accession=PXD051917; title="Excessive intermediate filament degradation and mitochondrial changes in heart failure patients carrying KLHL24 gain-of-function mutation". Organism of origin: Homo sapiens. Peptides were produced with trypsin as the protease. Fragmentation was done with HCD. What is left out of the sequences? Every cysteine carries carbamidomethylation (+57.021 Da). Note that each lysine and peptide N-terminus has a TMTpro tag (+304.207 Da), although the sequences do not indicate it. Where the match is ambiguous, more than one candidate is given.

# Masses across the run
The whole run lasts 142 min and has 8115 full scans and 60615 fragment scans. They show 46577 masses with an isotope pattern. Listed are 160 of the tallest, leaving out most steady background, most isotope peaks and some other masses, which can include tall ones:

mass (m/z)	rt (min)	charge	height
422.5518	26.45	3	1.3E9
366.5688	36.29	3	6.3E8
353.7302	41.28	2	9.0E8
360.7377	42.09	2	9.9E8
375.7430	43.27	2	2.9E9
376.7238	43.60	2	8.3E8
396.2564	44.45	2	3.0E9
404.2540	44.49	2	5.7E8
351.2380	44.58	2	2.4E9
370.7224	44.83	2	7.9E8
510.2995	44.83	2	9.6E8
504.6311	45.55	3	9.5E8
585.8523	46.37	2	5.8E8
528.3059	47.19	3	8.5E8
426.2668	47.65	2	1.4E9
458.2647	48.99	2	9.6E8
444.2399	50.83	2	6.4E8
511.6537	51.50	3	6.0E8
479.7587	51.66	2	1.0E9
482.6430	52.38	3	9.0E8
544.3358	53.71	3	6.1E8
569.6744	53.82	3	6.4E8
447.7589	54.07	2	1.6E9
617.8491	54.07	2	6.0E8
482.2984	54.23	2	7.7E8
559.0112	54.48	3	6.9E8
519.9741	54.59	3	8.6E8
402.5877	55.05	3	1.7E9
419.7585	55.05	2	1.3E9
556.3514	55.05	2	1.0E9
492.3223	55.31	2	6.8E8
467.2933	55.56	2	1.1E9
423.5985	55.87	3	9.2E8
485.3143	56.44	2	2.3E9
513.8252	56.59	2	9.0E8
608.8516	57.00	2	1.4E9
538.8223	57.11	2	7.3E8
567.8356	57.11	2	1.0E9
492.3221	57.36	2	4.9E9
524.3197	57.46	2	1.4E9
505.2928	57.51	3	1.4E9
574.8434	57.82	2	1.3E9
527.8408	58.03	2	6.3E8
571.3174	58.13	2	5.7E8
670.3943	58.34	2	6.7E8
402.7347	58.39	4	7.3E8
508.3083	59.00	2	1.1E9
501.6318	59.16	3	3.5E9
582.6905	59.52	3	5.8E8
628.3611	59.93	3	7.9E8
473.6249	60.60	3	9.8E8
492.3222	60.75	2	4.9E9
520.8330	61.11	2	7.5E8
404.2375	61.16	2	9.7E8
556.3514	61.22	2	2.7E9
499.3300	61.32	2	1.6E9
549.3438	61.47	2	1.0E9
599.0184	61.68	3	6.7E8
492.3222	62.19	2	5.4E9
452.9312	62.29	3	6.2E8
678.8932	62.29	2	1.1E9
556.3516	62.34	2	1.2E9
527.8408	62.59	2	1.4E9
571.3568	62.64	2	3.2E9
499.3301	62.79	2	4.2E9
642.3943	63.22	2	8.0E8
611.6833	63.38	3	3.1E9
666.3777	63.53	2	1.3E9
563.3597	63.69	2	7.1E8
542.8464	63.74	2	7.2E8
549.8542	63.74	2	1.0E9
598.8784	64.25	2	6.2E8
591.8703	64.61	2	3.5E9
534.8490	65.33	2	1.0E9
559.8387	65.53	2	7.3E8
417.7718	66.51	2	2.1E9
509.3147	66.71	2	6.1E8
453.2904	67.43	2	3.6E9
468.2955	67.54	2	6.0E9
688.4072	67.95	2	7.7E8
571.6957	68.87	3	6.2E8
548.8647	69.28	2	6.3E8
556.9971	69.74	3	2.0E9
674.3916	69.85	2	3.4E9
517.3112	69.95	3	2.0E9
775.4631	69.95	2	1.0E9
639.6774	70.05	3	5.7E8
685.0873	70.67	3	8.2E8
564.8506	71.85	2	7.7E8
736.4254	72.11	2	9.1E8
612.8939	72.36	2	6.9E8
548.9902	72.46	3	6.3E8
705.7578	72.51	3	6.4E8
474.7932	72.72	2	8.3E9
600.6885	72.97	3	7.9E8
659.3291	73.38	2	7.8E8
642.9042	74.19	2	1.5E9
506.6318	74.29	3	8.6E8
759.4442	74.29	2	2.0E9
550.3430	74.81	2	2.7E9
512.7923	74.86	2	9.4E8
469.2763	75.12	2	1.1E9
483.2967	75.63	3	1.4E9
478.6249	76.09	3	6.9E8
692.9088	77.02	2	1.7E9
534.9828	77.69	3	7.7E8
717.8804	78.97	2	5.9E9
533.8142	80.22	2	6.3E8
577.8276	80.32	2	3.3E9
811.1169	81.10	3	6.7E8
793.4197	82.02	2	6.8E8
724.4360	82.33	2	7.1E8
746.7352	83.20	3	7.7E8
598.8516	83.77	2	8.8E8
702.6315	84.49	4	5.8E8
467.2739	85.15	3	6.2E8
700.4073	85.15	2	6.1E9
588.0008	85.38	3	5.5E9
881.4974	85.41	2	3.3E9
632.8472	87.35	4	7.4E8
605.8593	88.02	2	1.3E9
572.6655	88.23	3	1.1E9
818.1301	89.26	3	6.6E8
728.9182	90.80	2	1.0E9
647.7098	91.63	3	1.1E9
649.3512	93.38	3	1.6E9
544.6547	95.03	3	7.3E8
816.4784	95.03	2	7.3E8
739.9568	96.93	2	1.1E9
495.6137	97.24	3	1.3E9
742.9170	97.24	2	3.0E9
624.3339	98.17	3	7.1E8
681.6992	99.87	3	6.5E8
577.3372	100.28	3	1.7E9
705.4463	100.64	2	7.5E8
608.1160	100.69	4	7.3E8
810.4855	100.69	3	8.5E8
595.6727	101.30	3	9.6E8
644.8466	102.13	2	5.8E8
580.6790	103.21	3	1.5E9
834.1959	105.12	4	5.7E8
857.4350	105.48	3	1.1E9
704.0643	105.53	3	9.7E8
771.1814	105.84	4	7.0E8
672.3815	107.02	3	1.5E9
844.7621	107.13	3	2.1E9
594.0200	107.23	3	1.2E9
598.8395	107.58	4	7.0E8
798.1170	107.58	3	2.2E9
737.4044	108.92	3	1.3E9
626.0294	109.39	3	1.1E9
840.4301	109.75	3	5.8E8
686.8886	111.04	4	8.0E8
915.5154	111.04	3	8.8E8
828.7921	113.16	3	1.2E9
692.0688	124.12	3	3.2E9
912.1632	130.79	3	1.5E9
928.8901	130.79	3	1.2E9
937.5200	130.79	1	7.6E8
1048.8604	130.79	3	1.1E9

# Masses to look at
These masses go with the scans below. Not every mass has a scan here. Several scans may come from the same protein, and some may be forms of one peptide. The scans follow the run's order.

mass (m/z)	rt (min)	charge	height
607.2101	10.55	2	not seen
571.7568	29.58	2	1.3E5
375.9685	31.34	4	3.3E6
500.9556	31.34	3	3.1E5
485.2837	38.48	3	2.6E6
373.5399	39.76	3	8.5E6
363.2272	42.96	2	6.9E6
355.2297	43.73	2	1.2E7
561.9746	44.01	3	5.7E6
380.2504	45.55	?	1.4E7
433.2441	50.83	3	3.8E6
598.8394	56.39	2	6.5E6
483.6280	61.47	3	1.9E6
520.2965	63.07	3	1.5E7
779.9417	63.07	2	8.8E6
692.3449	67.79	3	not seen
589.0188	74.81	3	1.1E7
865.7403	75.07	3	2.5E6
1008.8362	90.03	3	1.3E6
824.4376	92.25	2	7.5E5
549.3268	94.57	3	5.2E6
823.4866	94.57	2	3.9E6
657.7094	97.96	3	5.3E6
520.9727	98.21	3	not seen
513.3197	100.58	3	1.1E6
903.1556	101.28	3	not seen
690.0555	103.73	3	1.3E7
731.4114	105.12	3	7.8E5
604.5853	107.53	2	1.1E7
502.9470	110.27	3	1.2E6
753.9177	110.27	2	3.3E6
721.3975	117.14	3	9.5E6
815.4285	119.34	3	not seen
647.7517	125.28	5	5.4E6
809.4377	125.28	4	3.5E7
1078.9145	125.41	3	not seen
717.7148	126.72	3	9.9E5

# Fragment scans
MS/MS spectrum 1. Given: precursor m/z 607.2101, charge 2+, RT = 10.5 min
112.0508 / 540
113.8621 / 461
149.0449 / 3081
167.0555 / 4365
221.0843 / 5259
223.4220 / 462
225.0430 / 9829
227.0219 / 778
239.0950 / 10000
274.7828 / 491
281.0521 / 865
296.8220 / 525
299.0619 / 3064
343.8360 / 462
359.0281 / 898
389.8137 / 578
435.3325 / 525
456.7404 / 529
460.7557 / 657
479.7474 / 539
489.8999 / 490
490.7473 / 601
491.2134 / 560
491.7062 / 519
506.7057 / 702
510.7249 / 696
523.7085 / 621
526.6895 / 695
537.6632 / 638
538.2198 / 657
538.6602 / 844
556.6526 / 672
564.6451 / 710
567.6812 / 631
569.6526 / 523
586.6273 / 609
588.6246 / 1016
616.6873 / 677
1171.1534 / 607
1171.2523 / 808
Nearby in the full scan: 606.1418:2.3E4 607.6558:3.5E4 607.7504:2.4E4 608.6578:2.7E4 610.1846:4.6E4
Possible sequences: no peptide assigned

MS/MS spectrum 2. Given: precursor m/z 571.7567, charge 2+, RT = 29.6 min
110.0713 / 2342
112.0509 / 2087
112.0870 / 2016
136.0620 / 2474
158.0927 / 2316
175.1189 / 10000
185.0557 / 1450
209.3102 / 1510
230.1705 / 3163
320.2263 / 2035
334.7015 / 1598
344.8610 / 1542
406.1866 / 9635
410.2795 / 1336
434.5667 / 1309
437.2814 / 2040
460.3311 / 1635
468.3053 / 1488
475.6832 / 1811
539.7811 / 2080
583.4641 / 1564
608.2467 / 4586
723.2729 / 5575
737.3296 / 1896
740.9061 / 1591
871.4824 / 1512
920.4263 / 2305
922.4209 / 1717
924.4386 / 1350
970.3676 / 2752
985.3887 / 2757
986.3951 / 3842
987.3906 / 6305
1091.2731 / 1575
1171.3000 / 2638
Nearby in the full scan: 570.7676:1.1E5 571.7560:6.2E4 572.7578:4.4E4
Possible sequences: {"DDSDCAR": 0.65, "other": 0.35}
From: Disintegrin and metalloproteinase domain-containing protein 10 (ADAM10, O14672), if the peptide is right
Fragment annotation:
175.1189,y1
406.1866,y3
608.2467,y5
723.2729,y6
737.3296,b4
158.0927,y1-17
112.0870,imm. R-17

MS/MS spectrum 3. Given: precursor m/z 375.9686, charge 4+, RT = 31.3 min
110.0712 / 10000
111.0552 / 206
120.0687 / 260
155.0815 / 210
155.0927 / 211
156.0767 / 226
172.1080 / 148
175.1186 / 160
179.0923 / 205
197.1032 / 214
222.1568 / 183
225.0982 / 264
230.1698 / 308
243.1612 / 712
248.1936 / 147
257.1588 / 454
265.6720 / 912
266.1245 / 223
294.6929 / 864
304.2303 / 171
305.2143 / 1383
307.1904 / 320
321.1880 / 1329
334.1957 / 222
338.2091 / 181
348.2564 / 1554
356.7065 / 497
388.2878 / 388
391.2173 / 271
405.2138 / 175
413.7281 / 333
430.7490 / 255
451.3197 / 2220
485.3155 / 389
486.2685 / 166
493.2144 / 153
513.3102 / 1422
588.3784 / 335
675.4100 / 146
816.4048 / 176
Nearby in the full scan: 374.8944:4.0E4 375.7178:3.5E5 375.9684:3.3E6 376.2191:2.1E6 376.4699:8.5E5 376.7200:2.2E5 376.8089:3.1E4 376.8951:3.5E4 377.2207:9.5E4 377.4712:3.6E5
Possible sequences: {"AHQANSHK": 0.99}
From: Uracil-DNA glycosylase (UNG, P13051)
Fragment annotation:
451.3197,y1
588.3784,y2
294.6929,y2^2+
675.4100,y3
338.2091,y3^2+
430.7490,y5^2+
513.3102,b2
257.1588,b2^2+
321.1880,b3^2+
356.7065,b4^2+
413.7281,b5^2+
486.2685,y6-17^2+
405.2138,b5-17^2+
348.2564,a1
485.3155,a2
197.1032,int SH-28
225.0982,int SH
266.1245,int HQ
110.0712,imm. H
305.2143,tag ion

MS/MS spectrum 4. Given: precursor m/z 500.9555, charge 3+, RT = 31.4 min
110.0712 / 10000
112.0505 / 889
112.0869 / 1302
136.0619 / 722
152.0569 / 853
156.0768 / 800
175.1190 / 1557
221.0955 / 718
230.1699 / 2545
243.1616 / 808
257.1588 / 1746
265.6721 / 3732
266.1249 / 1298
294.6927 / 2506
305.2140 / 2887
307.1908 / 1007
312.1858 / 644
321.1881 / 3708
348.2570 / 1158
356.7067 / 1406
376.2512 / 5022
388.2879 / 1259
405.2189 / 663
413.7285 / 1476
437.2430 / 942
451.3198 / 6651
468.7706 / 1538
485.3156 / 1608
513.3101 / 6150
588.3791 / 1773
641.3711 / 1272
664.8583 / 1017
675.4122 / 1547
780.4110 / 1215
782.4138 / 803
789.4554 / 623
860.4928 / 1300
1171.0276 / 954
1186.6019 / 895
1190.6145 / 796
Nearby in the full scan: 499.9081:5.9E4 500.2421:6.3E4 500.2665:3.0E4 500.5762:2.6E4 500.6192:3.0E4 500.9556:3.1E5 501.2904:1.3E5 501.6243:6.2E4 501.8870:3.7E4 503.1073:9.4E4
Same neutral mass as scan 3, at another charge and at about the same time. Recurring here: scan 3's b2^2+, b3^2+, b4^2+, b5^2+, y1, y2, y2^2+ and y3.
Possible sequences: {"AHQANSHK": 0.99}
From: Uracil-DNA glycosylase (UNG, P13051)
Fragment annotation:
451.3198,y1
588.3791,y2
294.6927,y2^2+
675.4122,y3
789.4554,y4
860.4928,y5
376.2512,b1
513.3101,b2
257.1588,b2^2+
641.3711,b3
321.1881,b3^2+
356.7067,b4^2+
413.7285,b5^2+
312.1858,b3-18^2+
405.2189,b5-17^2+
348.2570,a1
485.3156,a2
266.1249,int HQ
110.0712,imm. H
305.2140,tag ion

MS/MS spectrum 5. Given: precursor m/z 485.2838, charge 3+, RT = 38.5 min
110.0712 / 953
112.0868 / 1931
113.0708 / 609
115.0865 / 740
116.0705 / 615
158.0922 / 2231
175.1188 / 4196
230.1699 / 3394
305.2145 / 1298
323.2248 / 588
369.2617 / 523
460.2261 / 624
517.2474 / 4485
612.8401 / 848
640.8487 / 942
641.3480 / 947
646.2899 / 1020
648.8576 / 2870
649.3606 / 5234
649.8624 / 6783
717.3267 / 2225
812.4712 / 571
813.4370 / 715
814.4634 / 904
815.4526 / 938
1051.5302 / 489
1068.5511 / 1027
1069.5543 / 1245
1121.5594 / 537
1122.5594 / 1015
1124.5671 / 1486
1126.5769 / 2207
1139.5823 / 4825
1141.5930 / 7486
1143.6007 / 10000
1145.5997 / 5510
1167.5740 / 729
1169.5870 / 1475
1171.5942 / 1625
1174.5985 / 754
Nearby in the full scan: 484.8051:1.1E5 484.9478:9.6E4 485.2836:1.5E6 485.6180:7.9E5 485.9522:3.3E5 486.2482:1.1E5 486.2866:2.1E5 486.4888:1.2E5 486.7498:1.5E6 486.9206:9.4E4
Possible sequences: {"KAEGGGGGGR": 0.90}
Fragment annotation:
175.1188,y1
460.2261,y6
517.2474,y7
646.2899,y8
717.3267,y9
369.2617,b1^2+
158.0922,y1-17
112.0868,imm. R-17
305.2145,tag ion

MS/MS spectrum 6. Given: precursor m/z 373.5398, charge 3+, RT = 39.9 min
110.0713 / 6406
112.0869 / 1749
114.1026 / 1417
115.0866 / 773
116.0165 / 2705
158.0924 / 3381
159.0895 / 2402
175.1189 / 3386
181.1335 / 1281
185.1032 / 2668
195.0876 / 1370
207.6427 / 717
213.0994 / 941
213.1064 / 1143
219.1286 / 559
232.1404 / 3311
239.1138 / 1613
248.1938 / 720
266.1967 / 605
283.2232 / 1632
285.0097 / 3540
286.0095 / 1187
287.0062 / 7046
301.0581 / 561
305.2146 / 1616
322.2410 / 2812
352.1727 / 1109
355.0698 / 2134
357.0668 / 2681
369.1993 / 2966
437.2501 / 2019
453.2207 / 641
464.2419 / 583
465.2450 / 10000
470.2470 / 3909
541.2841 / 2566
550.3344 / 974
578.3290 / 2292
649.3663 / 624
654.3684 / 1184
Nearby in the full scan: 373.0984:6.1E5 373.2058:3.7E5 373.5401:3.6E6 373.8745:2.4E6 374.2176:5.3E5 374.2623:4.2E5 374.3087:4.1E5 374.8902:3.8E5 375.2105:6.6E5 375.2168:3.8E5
Possible sequences: {"CLATHGR": 0.99}
From: Fatty acid synthase (FASN, P49327)
Fragment annotation:
175.1189,y1
232.1404,y2
369.1993,y3
185.1032,y3^2+
470.2470,y4
541.2841,y5
654.3684,y6
465.2450,b1
578.3290,b2
649.3663,b3
158.0924,y1-17
352.1727,y3-17
453.2207,y4-17
437.2501,a1
550.3344,a2
195.0876,int HG
239.1138,int TH
110.0713,imm. H
112.0869,imm. R-17
305.2146,tag ion

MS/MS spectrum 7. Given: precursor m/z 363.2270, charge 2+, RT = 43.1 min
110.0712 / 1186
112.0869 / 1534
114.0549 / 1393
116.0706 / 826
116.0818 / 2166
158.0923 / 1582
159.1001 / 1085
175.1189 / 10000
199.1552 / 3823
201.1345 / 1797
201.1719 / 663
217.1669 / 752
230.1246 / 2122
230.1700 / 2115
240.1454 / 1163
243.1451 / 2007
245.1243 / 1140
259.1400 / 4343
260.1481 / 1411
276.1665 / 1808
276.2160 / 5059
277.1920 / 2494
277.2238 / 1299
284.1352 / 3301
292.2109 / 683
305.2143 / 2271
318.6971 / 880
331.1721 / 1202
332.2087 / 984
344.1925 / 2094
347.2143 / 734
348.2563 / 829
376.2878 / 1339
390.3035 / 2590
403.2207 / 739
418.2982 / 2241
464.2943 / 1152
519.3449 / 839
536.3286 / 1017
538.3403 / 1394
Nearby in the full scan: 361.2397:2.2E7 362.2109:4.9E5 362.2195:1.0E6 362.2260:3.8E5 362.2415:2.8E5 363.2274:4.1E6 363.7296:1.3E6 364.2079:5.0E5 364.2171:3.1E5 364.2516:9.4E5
Possible sequences: no reliable match

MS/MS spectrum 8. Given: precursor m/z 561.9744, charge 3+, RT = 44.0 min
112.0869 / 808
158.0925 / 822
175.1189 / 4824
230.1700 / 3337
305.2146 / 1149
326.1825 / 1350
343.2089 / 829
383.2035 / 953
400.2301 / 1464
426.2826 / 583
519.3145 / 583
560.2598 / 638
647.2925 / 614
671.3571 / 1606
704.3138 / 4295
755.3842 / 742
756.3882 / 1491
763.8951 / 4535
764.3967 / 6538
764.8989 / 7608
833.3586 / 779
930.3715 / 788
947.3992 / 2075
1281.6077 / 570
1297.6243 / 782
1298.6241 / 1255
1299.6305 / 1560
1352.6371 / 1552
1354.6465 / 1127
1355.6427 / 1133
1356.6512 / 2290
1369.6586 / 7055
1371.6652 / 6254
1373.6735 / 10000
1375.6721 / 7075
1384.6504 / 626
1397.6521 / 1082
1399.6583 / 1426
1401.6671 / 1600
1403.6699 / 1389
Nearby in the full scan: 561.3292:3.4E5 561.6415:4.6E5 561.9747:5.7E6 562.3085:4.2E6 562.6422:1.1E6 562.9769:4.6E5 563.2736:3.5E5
Possible sequences: {"KNEGSCGPAR": 0.99}
From: StAR-related lipid transfer protein 7, mitochondrial (STARD7, Q9NQZ5)
Fragment annotation:
175.1189,y1
343.2089,y3
400.2301,y4
560.2598,y5
647.2925,y6
704.3138,y7
833.3586,y8
947.3992,y9
426.2826,b2^2+
519.3145,b4^2+
671.3571,b7^2+
158.0925,y1-17
326.1825,y3-17
383.2035,y4-17
930.3715,y9-17
112.0869,imm. R-17
305.2146,tag ion

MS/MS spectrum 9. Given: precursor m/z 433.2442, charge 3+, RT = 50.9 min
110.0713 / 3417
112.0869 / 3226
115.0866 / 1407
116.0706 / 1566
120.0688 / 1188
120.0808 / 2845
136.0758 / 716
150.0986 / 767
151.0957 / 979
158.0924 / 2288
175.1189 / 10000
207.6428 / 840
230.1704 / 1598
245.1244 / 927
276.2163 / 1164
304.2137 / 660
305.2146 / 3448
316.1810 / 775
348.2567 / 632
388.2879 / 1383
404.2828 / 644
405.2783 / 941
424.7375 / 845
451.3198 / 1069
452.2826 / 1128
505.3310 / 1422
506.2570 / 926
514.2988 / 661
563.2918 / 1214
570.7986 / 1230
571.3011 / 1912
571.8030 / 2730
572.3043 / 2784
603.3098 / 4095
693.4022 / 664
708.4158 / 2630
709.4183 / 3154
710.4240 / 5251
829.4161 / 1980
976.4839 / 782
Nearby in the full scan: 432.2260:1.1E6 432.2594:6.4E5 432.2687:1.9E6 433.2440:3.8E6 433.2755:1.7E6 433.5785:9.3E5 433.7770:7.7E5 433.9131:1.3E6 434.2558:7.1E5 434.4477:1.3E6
Possible sequences: {"FSRPTTER": 0.85, "other": 0.15}
From: Connector enhancer of kinase suppressor of ras 3 (CNKSR3, Q6P9H4)
Fragment annotation:
175.1189,y1
506.2570,y4
603.3098,y5
452.2826,b1
158.0924,y1-17
829.4161,y7-17
112.0869,imm. R-17
120.0808,imm. F
305.2146,tag ion

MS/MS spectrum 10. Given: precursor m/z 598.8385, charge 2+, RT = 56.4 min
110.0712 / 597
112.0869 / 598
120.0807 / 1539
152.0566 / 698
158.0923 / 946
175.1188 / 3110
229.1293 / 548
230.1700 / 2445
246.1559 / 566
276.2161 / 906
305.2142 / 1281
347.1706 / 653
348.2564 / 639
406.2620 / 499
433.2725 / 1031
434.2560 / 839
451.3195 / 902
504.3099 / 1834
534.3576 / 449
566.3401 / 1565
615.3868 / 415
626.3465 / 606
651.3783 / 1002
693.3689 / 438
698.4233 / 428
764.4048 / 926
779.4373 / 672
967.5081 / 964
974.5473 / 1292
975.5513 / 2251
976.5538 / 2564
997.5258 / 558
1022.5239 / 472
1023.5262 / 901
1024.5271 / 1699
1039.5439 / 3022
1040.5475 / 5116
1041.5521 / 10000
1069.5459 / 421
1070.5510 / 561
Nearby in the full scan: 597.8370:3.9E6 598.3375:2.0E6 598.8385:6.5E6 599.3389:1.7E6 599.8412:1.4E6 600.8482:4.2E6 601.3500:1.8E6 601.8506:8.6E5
Possible sequences: {"QAFQATAR": 0.99}
From: Exostosin-like 3 (EXTL3, O43909)
Fragment annotation:
175.1188,y1
246.1559,y2
693.3689,y6
764.4048,y7
433.2725,b1
504.3099,b2
651.3783,b3
779.4373,b4
158.0923,y1-17
229.1293,y2-17
347.1706,int AFQ
112.0869,imm. R-17
120.0807,imm. F
305.2142,tag ion

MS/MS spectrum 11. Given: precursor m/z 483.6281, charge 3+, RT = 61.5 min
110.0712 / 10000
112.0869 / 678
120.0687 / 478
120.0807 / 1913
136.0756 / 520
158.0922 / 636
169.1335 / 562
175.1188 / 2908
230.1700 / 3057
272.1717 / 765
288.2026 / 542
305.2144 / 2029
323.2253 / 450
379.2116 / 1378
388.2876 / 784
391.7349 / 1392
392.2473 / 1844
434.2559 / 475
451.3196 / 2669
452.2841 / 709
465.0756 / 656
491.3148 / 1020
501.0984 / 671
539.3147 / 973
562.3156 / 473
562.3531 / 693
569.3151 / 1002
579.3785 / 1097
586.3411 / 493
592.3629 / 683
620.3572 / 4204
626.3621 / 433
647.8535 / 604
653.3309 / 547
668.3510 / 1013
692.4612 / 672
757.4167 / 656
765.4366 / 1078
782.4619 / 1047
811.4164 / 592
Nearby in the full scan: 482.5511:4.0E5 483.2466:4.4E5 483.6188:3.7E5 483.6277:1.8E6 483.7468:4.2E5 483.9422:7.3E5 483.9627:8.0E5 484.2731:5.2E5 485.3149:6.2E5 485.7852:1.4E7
Possible sequences: {"SVEHLQK": 0.85, "SVHELQK": 0.05}
The fragments do not clearly separate these candidates.
From: DNA polymerase subunit gamma-1 (POLG, P54098)
Fragment annotation for the leading candidate:
451.3196,y1
579.3785,y2
692.4612,y3
392.2473,b1
491.3148,b2
620.3572,b3
757.4167,b4
379.2116,b4^2+
562.3531,y2-17
592.3629,a3
110.0712,imm. H
305.2144,tag ion

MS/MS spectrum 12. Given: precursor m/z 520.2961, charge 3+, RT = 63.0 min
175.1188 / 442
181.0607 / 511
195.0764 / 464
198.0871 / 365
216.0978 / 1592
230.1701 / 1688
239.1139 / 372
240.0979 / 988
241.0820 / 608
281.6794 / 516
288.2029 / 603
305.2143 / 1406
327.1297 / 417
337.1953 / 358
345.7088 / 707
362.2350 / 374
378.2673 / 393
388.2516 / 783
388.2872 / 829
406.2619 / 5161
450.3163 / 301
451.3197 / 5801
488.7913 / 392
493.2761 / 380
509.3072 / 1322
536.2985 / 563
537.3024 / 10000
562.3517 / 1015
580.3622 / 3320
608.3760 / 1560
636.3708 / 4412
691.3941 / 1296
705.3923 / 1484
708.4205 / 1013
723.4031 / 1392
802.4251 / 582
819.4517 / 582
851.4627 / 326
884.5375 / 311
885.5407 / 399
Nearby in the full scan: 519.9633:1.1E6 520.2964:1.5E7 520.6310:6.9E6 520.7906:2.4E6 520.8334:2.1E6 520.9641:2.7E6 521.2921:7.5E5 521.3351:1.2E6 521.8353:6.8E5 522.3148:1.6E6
Possible sequences: {"TMVSQQEK": 0.99}
From: ATP-binding cassette sub-family D member 3 (ABCD3, P28288)
Fragment annotation:
451.3197,y1
580.3622,y2
708.4205,y3
406.2619,b1
537.3024,b2
636.3708,b3
723.4031,b4
851.4627,b5
562.3517,y2-18
281.6794,y2-18^2+
691.3941,y3-17
345.7088,y3-18^2+
819.4517,y4-17
705.3923,b4-18
378.2673,a1
509.3072,a2
608.3760,a3
198.0871,int SQ-18
216.0978,int SQ
305.2143,tag ion

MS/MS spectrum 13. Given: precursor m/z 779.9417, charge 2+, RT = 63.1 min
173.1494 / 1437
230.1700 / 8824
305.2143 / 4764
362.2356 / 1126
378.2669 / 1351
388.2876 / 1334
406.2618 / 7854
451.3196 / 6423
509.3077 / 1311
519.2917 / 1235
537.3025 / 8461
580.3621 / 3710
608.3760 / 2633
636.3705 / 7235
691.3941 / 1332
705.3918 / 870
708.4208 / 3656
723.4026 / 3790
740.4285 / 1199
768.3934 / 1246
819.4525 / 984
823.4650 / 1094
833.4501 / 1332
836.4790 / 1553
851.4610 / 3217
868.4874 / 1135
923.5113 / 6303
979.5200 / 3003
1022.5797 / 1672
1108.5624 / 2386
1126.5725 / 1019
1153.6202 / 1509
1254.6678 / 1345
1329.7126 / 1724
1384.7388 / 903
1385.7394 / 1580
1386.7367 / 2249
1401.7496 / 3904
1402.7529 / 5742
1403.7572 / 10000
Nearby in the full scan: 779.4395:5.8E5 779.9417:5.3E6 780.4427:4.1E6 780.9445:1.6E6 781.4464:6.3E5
The same neutral mass as scan 12, at another charge and at about the same time. Shared peaks include that scan's b1, b2, b3, b4, b5, y1, y2 and y3.
Possible sequences: {"TMVSQQEK": 0.99}
From: ATP-binding cassette sub-family D member 3 (ABCD3, P28288)
Fragment annotation:
451.3196,y1
580.3621,y2
708.4208,y3
836.4790,y4
923.5113,y5
1022.5797,y6
1153.6202,y7
406.2618,b1
537.3025,b2
636.3705,b3
723.4026,b4
851.4610,b5
979.5200,b6
1108.5624,b7
691.3941,y3-17
819.4525,y4-17
519.2917,b2-18
705.3918,b4-18
833.4501,b5-18
378.2669,a1
509.3077,a2
608.3760,a3
823.4650,a5
305.2143,tag ion

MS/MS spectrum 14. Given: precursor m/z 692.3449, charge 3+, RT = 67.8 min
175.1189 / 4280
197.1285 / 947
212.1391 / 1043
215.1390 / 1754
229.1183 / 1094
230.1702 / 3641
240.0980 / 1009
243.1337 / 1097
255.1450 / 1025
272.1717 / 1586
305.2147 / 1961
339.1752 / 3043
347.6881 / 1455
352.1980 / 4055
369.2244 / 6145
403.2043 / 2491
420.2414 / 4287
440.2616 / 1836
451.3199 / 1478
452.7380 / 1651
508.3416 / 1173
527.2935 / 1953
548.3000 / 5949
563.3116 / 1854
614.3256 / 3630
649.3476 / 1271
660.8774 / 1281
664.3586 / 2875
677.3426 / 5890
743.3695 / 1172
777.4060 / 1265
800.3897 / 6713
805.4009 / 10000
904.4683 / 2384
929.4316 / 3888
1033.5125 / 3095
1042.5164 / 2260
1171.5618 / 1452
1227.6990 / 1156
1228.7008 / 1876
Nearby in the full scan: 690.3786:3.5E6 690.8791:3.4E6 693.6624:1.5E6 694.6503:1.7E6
Possible sequences: {"DQEQVELEGESSAPPR": 0.99}
From: DET1- and DDB1-associated protein 1 (DDA1, Q9BW61)
Fragment annotation:
175.1189,y1
272.1717,y2
369.2244,y3
440.2616,y4
527.2935,y5
614.3256,y6
743.3695,y7
800.3897,y8
929.4316,y9
1042.5164,y10
1171.5618,y11
420.2414,b1
548.3000,b2
677.3426,b3
805.4009,b4
904.4683,b5
1033.5125,b6
255.1450,y2-17
352.1980,y3-17
649.3476,a3
777.4060,a4
215.1390,int EL-28
229.1183,int VE
243.1337,int EL
305.2147,tag ion

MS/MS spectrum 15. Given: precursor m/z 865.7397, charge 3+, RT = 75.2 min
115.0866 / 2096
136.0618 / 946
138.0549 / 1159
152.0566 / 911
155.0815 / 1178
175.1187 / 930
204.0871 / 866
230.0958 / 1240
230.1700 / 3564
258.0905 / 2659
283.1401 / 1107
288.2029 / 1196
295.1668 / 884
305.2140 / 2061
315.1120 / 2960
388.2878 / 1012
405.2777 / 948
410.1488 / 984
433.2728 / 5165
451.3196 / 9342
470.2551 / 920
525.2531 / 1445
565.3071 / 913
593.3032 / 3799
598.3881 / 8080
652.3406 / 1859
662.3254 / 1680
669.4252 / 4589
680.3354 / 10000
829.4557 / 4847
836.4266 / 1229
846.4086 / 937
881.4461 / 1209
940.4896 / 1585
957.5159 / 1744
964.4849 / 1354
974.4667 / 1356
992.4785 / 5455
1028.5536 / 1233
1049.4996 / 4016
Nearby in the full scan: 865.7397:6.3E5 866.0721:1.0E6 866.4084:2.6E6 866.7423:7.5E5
Possible sequences: {"QCSPSQGPCCTAQCAFK": 0.99}
From: Disintegrin and metalloproteinase domain-containing protein 10 (ADAM10, O14672)
Fragment annotation:
451.3196,y1
598.3881,y2
669.4252,y3
829.4557,y4
957.5159,y5
1028.5536,y6
565.3071,y7^2+
433.2728,b1
593.3032,b2
680.3354,b3
992.4785,b6
1049.4996,b7
940.4896,y5-17
662.3254,b3-18
846.4086,b5-18
974.4667,b6-18
405.2777,a1
652.3406,a3
964.4849,a6
155.0815,int GP
230.0958,int PC-28
258.0905,int PC
283.1401,int QGP
315.1120,int GPC
305.2140,tag ion

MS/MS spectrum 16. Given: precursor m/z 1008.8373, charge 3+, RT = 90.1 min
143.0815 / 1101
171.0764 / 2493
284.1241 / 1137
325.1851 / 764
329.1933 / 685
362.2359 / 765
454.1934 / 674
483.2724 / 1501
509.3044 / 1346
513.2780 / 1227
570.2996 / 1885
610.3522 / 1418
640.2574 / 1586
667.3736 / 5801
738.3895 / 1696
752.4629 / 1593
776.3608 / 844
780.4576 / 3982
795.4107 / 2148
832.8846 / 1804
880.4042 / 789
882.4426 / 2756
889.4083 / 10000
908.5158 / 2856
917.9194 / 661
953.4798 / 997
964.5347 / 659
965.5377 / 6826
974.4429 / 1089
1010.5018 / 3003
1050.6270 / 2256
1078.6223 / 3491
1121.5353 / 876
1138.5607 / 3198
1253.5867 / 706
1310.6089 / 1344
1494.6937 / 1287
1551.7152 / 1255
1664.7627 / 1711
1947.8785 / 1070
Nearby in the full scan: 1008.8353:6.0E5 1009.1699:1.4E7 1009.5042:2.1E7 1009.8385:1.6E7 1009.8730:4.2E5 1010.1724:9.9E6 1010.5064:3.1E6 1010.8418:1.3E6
Possible sequences: none found

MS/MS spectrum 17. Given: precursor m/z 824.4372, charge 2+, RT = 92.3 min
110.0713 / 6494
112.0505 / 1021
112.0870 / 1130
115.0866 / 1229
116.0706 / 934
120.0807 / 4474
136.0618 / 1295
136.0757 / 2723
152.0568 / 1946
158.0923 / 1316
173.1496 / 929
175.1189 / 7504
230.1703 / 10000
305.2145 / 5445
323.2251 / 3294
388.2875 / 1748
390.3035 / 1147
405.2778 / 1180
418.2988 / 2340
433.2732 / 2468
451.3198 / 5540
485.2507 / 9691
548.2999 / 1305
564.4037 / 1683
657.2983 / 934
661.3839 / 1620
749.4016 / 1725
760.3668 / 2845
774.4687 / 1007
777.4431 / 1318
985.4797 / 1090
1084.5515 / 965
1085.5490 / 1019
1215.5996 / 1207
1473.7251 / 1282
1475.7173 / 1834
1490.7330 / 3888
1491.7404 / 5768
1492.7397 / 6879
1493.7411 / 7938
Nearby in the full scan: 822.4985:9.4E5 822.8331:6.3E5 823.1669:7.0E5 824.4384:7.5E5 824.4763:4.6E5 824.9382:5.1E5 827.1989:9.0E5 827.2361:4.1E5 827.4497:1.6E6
Possible sequences: {"QGSTVTLGDFYR": 0.90}
From: Immunoglobulin-like domain-containing receptor 2 (ILDR2, Q71H61)
Fragment annotation:
175.1189,y1
485.2507,y3
657.2983,y5
1215.5996,y11
433.2732,b1
777.4431,b5
158.0923,y1-17
405.2778,a1
112.0870,imm. R-17
120.0807,imm. F
136.0757,imm. Y
305.2145,tag ion

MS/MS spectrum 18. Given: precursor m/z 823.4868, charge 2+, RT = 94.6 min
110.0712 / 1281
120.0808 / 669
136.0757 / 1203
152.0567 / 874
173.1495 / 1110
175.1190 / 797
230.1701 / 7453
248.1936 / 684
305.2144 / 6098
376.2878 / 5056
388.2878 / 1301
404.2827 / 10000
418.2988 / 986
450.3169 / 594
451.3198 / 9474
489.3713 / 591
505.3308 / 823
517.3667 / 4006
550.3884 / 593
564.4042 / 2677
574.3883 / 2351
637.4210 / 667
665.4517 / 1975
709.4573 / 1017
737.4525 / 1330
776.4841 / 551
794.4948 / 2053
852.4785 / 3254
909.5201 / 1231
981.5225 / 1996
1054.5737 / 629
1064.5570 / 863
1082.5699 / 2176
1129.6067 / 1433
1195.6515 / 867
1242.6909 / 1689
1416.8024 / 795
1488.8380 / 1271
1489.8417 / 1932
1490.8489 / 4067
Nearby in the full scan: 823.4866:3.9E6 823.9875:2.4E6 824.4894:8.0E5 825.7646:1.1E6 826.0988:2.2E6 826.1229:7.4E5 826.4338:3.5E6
Possible sequences: {"VLGYDETIK": 0.99}
From: Isoform 6 of PALM2-AKAP2 fusion protein (PALM2AKAP2, Q9Y2D5-8) (or a close relative)
Fragment annotation:
451.3198,y1
564.4042,y2
665.4517,y3
794.4948,y4
909.5201,y5
1129.6067,y7
1242.6909,y8
404.2827,b1
517.3667,b2
574.3883,b3
737.4525,b4
852.4785,b5
981.5225,b6
1082.5699,b7
1195.6515,b8
776.4841,y4-18
1054.5737,y6-18
1064.5570,b7-18
376.2878,a1
489.3713,a2
709.4573,a4
136.0757,imm. Y
305.2144,tag ion

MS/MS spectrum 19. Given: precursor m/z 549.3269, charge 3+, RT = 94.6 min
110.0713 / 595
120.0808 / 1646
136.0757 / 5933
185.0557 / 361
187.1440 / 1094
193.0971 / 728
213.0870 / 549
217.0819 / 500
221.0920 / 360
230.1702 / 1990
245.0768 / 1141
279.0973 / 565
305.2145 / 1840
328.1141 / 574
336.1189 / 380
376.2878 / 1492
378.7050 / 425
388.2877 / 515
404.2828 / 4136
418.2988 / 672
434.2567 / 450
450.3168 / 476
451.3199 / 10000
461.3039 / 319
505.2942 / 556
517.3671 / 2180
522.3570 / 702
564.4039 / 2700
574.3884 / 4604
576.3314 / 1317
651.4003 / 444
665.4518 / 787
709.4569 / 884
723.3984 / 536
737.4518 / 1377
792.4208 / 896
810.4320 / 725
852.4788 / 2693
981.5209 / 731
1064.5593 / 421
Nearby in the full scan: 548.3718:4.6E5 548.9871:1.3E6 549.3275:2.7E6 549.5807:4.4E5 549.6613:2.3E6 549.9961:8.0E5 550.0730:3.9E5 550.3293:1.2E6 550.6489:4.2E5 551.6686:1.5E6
The same neutral mass as scan 18, at another charge and at about the same time. The peaks in common include scan 18's b2, b3, b4, b5, b6, y1, y2 and y3.
Possible sequences: {"VLGYDETIK": 0.99}
From: Isoform 6 of PALM2-AKAP2 fusion protein (PALM2AKAP2, Q9Y2D5-8) (or a close relative)
Fragment annotation:
451.3199,y1
564.4039,y2
665.4518,y3
404.2828,b1
517.3671,b2
574.3884,b3
737.4518,b4
852.4788,b5
981.5209,b6
1064.5593,b7-18
376.2878,a1
709.4569,a4
193.0971,int GY-28
217.0819,int DE-28
221.0920,int GY
245.0768,int DE
279.0973,int YD
336.1189,int GYD
136.0757,imm. Y
305.2145,tag ion

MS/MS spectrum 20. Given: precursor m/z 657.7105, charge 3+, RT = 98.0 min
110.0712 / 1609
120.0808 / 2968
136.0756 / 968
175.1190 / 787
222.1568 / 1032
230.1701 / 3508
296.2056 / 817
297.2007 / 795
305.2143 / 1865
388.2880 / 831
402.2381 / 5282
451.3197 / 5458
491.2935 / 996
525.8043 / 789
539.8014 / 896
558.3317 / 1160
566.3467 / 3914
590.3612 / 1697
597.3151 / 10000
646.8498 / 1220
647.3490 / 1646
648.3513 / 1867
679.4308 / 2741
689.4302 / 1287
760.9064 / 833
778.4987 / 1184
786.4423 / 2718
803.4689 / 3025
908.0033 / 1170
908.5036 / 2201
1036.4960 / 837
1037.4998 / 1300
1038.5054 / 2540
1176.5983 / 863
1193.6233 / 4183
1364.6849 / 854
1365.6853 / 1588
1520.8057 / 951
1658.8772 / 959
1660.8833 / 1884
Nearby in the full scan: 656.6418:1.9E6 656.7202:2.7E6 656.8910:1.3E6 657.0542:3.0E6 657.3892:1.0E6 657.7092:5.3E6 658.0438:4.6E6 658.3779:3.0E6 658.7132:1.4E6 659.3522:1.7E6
Possible sequences: {"RNLDFQDVLDK": 0.99}
From: RNA-splicing ligase RtcB homolog (RTCB, Q9Y3I0)
Fragment annotation:
451.3197,y1
566.3467,y2
679.4308,y3
778.4987,y4
803.4689,b4
402.2381,b4^2+
539.8014,b6^2+
1193.6233,b7
597.3151,b7^2+
646.8498,b8^2+
1520.8057,b10
760.9064,b10^2+
558.3317,b2-17
786.4423,b4-17
1176.5983,b7-17
120.0808,imm. F
305.2143,tag ion
647.3490,b8^2+ isotope

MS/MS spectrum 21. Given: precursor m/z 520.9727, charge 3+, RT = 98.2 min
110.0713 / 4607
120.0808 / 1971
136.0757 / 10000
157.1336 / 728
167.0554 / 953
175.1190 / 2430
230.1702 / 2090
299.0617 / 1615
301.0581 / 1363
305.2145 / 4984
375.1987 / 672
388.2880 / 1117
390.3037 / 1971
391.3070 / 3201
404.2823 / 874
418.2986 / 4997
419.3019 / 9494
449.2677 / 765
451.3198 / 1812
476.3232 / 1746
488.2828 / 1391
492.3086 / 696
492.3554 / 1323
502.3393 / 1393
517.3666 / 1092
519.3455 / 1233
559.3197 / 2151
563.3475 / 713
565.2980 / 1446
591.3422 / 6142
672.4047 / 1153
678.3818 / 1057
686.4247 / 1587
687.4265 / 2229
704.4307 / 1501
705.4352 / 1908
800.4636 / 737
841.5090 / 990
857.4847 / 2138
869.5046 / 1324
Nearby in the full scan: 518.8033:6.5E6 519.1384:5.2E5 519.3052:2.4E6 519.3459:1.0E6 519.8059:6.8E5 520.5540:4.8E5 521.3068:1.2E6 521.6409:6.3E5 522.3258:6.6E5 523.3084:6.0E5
Possible sequences: {"GSAALGGALALAER": 0.99}
From: Mitotic-spindle organizing protein 2B (MZT2B, Q6NZ67)
Fragment annotation:
175.1190,y1
375.1987,y3
488.2828,y4
559.3197,y5
672.4047,y6
800.4636,y8
857.4847,y9
449.2677,b2
591.3422,b4
704.4307,b5
492.3086,a3
563.3475,a4
305.2145,tag ion

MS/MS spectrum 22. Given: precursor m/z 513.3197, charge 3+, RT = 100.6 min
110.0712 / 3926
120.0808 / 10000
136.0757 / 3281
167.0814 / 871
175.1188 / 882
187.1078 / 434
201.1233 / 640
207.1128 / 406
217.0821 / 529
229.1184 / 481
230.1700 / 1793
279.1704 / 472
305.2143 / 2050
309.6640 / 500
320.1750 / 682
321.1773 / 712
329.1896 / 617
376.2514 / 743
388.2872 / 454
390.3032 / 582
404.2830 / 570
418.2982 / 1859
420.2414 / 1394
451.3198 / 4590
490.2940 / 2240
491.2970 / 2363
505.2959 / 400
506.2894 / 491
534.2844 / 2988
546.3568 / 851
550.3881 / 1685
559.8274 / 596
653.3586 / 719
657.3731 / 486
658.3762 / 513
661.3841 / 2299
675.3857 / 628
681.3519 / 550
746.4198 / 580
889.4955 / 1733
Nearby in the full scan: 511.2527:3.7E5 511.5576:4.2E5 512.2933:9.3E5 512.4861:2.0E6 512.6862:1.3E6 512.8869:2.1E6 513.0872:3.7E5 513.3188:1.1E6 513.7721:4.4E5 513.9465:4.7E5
Possible sequences: {"LQDLDVVK": 0.99}
From: E3 ubiquitin-protein ligase HERC2 (HERC2, O95714)
Fragment annotation:
451.3198,y1
550.3881,y2
418.2982,b1
546.3568,b2
661.3841,b3
889.4955,b5
390.3032,a1
305.2143,tag ion

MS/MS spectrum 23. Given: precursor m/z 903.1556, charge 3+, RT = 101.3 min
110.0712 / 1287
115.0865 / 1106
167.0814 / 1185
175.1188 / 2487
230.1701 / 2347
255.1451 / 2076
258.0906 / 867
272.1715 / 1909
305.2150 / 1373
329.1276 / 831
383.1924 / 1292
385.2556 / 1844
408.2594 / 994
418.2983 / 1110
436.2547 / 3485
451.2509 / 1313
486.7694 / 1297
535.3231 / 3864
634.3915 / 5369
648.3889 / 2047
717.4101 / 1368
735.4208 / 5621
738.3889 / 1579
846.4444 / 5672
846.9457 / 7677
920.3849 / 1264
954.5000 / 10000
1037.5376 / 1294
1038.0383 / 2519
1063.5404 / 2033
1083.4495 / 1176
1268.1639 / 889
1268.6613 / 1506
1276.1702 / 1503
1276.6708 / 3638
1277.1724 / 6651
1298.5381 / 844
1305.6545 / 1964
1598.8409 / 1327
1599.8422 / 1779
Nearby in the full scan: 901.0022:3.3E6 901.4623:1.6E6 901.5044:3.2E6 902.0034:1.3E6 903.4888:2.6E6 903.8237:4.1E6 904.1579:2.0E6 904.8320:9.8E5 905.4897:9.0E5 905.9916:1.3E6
Possible sequences: {"MVVPGLDGAQIPRDPSQQELPR": 0.90}
From: Fatty acid synthase (FASN, P49327)
Fragment annotation:
175.1188,y1
272.1715,y2
385.2556,y3
954.5000,y8
846.4444,y15^2+
1037.5376,y19^2+
436.2547,b1
535.3231,b2
634.3915,b3
255.1451,y2-17
1305.6545,y11-17
408.2594,a1
383.1924,int PGLD
305.2150,tag ion
846.9457,y15^2+ isotope
1038.0383,y19^2+ isotope

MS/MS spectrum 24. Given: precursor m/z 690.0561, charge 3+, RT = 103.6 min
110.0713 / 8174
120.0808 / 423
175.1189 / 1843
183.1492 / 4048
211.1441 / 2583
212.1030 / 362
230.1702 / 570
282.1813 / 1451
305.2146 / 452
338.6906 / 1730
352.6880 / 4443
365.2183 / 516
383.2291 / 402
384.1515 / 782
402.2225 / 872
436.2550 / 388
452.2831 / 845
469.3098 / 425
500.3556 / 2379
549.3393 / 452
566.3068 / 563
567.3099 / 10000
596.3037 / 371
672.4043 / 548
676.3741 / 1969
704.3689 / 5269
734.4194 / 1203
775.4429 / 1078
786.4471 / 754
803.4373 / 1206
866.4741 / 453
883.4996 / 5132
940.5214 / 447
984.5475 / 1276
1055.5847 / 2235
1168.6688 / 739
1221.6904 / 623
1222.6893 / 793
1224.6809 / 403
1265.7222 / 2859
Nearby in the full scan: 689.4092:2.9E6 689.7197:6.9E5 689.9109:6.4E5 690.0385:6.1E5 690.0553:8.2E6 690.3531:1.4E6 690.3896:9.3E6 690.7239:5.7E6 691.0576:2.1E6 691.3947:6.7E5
Possible sequences: {"FDHVPLATPNGDVLIR": 0.99}
From: ATP-binding cassette sub-family D member 3 (ABCD3, P28288)
Fragment annotation:
175.1189,y1
500.3556,y4
672.4043,y6
786.4471,y7
883.4996,y8
984.5475,y9
1055.5847,y10
1168.6688,y11
1265.7222,y12
452.2831,b1
567.3099,b2
704.3689,b3
352.6880,b3^2+
803.4373,b4
402.2225,b4^2+
866.4741,y8-17
676.3741,a3
775.4429,a4
183.1492,int PL-28
211.1441,int PL
212.1030,int PN
282.1813,int PLA
383.2291,int PLAT
384.1515,int PNGD
596.3037,int PNGDVL
110.0713,imm. H
120.0808,imm. F
305.2146,tag ion

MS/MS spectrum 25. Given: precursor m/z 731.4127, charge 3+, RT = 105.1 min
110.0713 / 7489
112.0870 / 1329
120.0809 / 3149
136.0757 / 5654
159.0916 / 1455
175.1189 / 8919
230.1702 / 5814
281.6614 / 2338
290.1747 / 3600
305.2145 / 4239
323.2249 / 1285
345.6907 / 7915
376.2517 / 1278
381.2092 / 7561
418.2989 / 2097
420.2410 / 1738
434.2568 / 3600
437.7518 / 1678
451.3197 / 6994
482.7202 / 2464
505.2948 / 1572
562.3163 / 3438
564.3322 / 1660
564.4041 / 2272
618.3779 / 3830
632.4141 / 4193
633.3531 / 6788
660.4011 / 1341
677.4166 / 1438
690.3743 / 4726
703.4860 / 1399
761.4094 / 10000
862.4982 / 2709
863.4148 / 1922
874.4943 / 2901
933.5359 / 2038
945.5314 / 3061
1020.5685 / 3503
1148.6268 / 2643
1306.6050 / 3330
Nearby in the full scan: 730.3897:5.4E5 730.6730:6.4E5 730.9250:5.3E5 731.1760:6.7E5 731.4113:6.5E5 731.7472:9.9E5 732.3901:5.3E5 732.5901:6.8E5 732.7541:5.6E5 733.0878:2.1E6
Possible sequences: {"EQQALAVQSATTTLSALR": 0.99}
From: E3 ubiquitin-protein ligase HERC2 (HERC2, O95714)
Fragment annotation:
175.1189,y1
660.4011,y6
862.4982,y8
933.5359,y9
1020.5685,y10
1148.6268,y11
434.2568,b1
562.3163,b2
690.3743,b3
761.4094,b4
874.4943,b5
945.5314,b6
112.0870,imm. R-17
305.2145,tag ion

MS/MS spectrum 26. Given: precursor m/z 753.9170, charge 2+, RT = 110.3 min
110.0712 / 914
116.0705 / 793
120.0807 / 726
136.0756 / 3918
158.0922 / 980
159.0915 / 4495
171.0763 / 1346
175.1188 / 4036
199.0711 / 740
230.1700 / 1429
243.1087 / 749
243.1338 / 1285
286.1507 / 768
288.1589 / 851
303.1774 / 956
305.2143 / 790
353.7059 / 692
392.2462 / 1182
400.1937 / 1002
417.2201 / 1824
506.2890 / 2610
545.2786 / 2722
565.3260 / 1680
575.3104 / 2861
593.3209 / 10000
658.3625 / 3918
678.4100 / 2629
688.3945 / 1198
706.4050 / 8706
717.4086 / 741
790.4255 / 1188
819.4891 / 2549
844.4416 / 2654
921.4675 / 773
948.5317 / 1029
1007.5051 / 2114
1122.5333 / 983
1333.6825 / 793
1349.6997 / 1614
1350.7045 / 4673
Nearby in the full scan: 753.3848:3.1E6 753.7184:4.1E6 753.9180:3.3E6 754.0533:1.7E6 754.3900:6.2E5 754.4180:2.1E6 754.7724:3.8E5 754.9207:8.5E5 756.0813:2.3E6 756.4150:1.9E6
Possible sequences: {"NIEEMVAQLR": 0.85, "other": 0.15}
From: Interleukin-17B (IL17B, Q9UHF5)
Fragment annotation:
175.1188,y1
717.4086,y6
790.4255,b4
921.4675,b5
158.0922,y1-17
305.2143,tag ion
Further peaks fit a co-eluting peptide: SNSLLESTDYWLQNQR (3+, m/z 753.38): y2 303.1774, y3 417.2201, b2 506.2890, y4 545.2786, b3 593.3209, y5 658.3625, b4 706.4050, b5 819.4891, y6 844.4416, b6 948.5317, y7 1007.5051, y8 1122.5333

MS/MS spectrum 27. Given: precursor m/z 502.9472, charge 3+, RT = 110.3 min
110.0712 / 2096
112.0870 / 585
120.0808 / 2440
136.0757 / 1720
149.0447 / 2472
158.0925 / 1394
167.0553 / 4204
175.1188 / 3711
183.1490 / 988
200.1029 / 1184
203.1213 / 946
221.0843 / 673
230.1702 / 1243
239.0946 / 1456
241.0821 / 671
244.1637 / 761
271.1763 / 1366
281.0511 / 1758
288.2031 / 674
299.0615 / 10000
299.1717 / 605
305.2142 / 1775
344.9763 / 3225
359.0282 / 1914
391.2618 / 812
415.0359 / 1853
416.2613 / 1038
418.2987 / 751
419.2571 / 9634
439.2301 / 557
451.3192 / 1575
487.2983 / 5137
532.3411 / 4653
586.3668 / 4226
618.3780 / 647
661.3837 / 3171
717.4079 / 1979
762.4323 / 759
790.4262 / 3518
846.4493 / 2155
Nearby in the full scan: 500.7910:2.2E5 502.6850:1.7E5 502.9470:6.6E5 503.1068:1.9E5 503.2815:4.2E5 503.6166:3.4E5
Same neutral mass as scan 26, in a different charge state and at about the same time. The peaks in common include scan 26's b4, y1 and y6.
Possible sequences: {"NIEEMVAQLR": 0.99}
From: Interleukin-17B (IL17B, Q9UHF5)
Fragment annotation:
175.1188,y1
288.2031,y2
416.2613,y3
487.2983,y4
586.3668,y5
717.4079,y6
846.4493,y7
419.2571,b1
532.3411,b2
661.3837,b3
790.4262,b4
158.0925,y1-17
271.1763,y2-17
391.2618,a1
762.4323,a4
200.1029,int AQ
299.1717,int VAQ
112.0870,imm. R-17
305.2142,tag ion

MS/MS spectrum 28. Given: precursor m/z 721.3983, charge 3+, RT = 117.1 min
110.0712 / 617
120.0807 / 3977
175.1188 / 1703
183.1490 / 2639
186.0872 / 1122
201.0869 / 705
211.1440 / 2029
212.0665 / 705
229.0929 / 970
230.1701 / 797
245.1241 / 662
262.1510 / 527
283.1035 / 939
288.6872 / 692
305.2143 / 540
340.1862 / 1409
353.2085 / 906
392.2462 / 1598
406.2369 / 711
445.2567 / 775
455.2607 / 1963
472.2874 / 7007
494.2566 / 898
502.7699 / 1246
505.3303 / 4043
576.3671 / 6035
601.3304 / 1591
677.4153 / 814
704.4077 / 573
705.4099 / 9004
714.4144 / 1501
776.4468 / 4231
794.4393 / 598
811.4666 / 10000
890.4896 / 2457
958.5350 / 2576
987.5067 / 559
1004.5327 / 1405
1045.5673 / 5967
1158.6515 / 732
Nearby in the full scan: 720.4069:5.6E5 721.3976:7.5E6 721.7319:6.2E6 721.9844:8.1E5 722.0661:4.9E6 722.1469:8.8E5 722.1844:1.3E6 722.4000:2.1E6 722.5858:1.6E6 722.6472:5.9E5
Possible sequences: {"SLAEANNLSFPLEPLSR": 0.99}
From: Cyclin-Y (CCNY, Q8ND76)
Fragment annotation:
175.1188,y1
262.1510,y2
472.2874,y4
601.3304,y5
714.4144,y6
811.4666,y7
406.2369,y7^2+
958.5350,y8
1045.5673,y9
1158.6515,y10
392.2462,b1
505.3303,b2
576.3671,b3
705.4099,b4
776.4468,b5
890.4896,b6
1004.5327,b7
245.1241,y2-17
455.2607,y4-17
794.4393,y7-17
987.5067,b7-17
677.4153,a4
183.1490,int PL-28
186.0872,int AN
201.0869,int AE
211.1440,int PL
229.0929,int NN
340.1862,int PLE
120.0807,imm. F
305.2143,tag ion

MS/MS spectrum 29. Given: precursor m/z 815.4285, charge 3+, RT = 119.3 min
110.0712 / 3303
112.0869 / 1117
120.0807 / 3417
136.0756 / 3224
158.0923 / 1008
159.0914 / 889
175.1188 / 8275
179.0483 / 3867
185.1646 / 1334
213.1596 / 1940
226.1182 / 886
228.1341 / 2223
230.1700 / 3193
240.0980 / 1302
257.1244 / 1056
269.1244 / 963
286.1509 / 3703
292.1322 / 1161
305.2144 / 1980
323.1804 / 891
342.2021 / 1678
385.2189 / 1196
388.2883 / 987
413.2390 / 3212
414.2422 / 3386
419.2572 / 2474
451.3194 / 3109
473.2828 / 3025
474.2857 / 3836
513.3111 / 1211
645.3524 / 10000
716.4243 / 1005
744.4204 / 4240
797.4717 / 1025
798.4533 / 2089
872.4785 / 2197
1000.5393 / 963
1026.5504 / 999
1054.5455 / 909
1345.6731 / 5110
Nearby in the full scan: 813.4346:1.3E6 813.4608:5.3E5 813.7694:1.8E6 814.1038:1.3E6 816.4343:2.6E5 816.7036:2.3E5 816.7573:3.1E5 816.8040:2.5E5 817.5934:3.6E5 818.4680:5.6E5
Possible sequences: {"GGPEVQQVPAGERPLWFIC": 0.90}
From: Fatty acid synthase (FASN, P49327)
Fragment annotation:
179.0483,y1
292.1322,y2
1345.6731,y11
419.2572,b2
645.3524,b4
744.4204,b5
872.4785,b6
1000.5393,b7
716.4243,a5
226.1182,int PAG
112.0869,imm. R-17
120.0807,imm. F
159.0914,imm. W
305.2144,tag ion

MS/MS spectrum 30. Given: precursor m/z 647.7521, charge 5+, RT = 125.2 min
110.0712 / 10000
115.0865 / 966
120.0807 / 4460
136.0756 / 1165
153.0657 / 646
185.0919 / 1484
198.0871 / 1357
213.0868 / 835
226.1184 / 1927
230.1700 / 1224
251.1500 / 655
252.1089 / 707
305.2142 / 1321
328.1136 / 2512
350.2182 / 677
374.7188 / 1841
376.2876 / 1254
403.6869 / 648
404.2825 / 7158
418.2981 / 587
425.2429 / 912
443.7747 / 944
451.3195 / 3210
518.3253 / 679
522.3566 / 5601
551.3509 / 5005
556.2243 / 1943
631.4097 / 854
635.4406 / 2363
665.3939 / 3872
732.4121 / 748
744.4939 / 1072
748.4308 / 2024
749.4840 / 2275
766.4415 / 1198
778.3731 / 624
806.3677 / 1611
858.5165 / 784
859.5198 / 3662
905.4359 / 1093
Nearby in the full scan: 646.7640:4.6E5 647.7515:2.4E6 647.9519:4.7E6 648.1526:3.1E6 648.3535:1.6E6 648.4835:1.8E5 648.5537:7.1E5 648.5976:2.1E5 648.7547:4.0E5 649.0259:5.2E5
Possible sequences: {"VFNTTPDDLDLHVIYDVSHNIAK": 0.90}
From: RNA-splicing ligase RtcB homolog (RTCB, Q9Y3I0)
Fragment annotation:
451.3195,y1
522.3566,y2
635.4406,y3
749.4840,y4
443.7747,y5^2+
732.4121,y10^2+
404.2825,b1
551.3509,b2
665.3939,b3
766.4415,b4
748.4308,b4-18
376.2876,a1
185.0919,int PD-28
213.0868,int PD
251.1500,int LH
252.1089,int HN
328.1136,int PDD
350.2182,int LHV
556.2243,int PDDLD
110.0712,imm. H
120.0807,imm. F
136.0756,imm. Y
305.2142,tag ion

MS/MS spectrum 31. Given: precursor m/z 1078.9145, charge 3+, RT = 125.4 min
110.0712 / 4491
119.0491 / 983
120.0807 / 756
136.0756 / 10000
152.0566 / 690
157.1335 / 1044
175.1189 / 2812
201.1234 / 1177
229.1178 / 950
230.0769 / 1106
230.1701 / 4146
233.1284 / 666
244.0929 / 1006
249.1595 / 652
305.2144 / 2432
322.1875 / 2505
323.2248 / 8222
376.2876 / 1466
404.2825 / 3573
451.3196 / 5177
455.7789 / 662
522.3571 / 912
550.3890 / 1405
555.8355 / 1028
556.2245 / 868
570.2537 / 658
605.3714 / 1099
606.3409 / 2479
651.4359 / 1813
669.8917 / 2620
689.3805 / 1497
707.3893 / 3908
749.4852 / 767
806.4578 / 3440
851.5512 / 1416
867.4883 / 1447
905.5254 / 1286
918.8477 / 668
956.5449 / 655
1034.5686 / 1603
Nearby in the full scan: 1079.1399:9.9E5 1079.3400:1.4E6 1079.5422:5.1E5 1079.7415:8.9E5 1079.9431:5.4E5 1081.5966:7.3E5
Same neutral mass as scan 30, in a different charge state and at about the same time. The peaks in common include scan 30's b1, y1, y2 and y4.
Possible sequences: {"VFNTTPDDLDLHVIYDVSHNIAK": 0.60, "other": 0.40}
From: RNA-splicing ligase RtcB homolog (RTCB, Q9Y3I0), if the peptide is right
Fragment annotation:
451.3196,y1
522.3571,y2
749.4852,y4
404.2825,b1
867.4883,b5
956.5449,y6-17
376.2876,a1
556.2245,int PDDLD
110.0712,imm. H
120.0807,imm. F
136.0756,imm. Y
305.2144,tag ion

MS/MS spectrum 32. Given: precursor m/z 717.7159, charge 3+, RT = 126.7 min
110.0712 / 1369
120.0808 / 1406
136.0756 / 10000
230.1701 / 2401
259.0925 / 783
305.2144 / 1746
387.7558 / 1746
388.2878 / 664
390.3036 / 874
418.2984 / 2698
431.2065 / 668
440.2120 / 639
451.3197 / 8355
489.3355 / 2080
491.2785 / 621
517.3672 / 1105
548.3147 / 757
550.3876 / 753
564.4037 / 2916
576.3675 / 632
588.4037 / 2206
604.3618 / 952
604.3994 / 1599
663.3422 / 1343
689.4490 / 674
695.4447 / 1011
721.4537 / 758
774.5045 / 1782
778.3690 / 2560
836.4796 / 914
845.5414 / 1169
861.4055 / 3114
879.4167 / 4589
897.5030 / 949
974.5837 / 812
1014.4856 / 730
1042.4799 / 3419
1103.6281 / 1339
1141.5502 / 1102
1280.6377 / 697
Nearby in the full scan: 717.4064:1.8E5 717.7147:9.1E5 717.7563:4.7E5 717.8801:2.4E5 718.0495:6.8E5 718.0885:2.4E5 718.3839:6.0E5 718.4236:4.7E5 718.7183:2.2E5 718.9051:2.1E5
Possible sequences: {"GWDDTYVLSDMLK": 0.99}
From: eEF1A lysine and N-terminal methyltransferase (METTL13, Q8N6R0)
Fragment annotation:
451.3197,y1
564.4037,y2
695.4447,y3
897.5030,y5
548.3147,b2
663.3422,b3
778.3690,b4
879.4167,b5
1042.4799,b6
1141.5502,b7
861.4055,b5-18
1014.4856,a6
136.0756,imm. Y
305.2144,tag ion

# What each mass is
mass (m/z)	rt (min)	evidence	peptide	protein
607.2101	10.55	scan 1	unlabelled	-
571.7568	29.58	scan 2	DDSDCAR (uncertain)	ADAM10, if the peptide is right
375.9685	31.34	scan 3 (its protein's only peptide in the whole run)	AHQANSHK	UNG (rests on one peptide)
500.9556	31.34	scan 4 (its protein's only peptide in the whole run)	AHQANSHK	UNG (rests on one peptide)
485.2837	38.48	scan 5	KAEGGGGGGR	-
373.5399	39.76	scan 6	CLATHGR	FASN
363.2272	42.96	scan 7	unlabelled	-
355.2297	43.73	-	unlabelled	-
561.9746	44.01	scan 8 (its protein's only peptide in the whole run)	KNEGSCGPAR	STARD7 (rests on one peptide)
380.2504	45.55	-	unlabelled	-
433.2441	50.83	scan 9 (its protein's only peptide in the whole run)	FSRPTTER	CNKSR3 (rests on one peptide)
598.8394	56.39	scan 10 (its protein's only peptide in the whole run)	QAFQATAR	EXTL3 (rests on one peptide)
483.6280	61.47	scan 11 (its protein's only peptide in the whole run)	SVEHLQK	POLG (rests on one peptide)
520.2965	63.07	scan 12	TMVSQQEK	ABCD3
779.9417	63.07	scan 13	TMVSQQEK	ABCD3
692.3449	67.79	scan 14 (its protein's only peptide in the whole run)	DQEQVELEGESSAPPR	DDA1 (rests on one peptide)
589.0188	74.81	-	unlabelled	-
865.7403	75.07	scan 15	QCSPSQGPCCTAQCAFK	ADAM10
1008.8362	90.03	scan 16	unlabelled	-
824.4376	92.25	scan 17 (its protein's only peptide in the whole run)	QGSTVTLGDFYR	ILDR2 (rests on one peptide)
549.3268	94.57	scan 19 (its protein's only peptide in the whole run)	VLGYDETIK	PALM2AKAP2 (or a close relative) (rests on one peptide)
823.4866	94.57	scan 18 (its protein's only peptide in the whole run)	VLGYDETIK	PALM2AKAP2 (or a close relative) (rests on one peptide)
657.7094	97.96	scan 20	RNLDFQDVLDK	RTCB
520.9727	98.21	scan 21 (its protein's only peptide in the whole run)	GSAALGGALALAER	MZT2B (rests on one peptide)
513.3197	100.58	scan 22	LQDLDVVK	HERC2
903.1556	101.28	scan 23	MVVPGLDGAQIPRDPSQQELPR	FASN
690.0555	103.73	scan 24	FDHVPLATPNGDVLIR	ABCD3
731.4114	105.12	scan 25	EQQALAVQSATTTLSALR	HERC2
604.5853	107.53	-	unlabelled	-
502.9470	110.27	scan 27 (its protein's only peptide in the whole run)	NIEEMVAQLR	IL17B (rests on one peptide)
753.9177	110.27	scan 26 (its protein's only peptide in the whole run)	NIEEMVAQLR	IL17B (rests on one peptide)
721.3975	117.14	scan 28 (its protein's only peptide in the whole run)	SLAEANNLSFPLEPLSR	CCNY (rests on one peptide)
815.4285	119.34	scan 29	GGPEVQQVPAGERPLWFIC	FASN
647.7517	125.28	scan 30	VFNTTPDDLDLHVIYDVSHNIAK	RTCB
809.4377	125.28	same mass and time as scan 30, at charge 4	VFNTTPDDLDLHVIYDVSHNIAK	RTCB
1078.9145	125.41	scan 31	VFNTTPDDLDLHVIYDVSHNIAK (uncertain)	RTCB, if the peptide is right
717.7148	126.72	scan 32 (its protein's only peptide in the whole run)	GWDDTYVLSDMLK	METTL13 (rests on one peptide)

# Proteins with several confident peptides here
- Scans 6, 23 and 29: 3 peptides of Fatty acid synthase (FASN, P49327). These scans cover residues 478-496, 1159-1180 and 1759-1765 of its 2511 residues.
- Scans 12, 13 and 24: 2 peptides of ATP-binding cassette sub-family D member 3 (ABCD3, P28288). These scans cover residues 409-416 and 442-457 of its 659 residues.
- Scans 20 and 30: 2 peptides of RNA-splicing ligase RtcB homolog (RTCB, Q9Y3I0). These scans cover residues 335-357 and 441-451 of its 505 residues. Scan 31 may belong here too.
- Scans 22 and 25: 2 peptides of E3 ubiquitin-protein ligase HERC2 (HERC2, O95714). These scans cover residues 122-139 and 654-661 of its 4834 residues.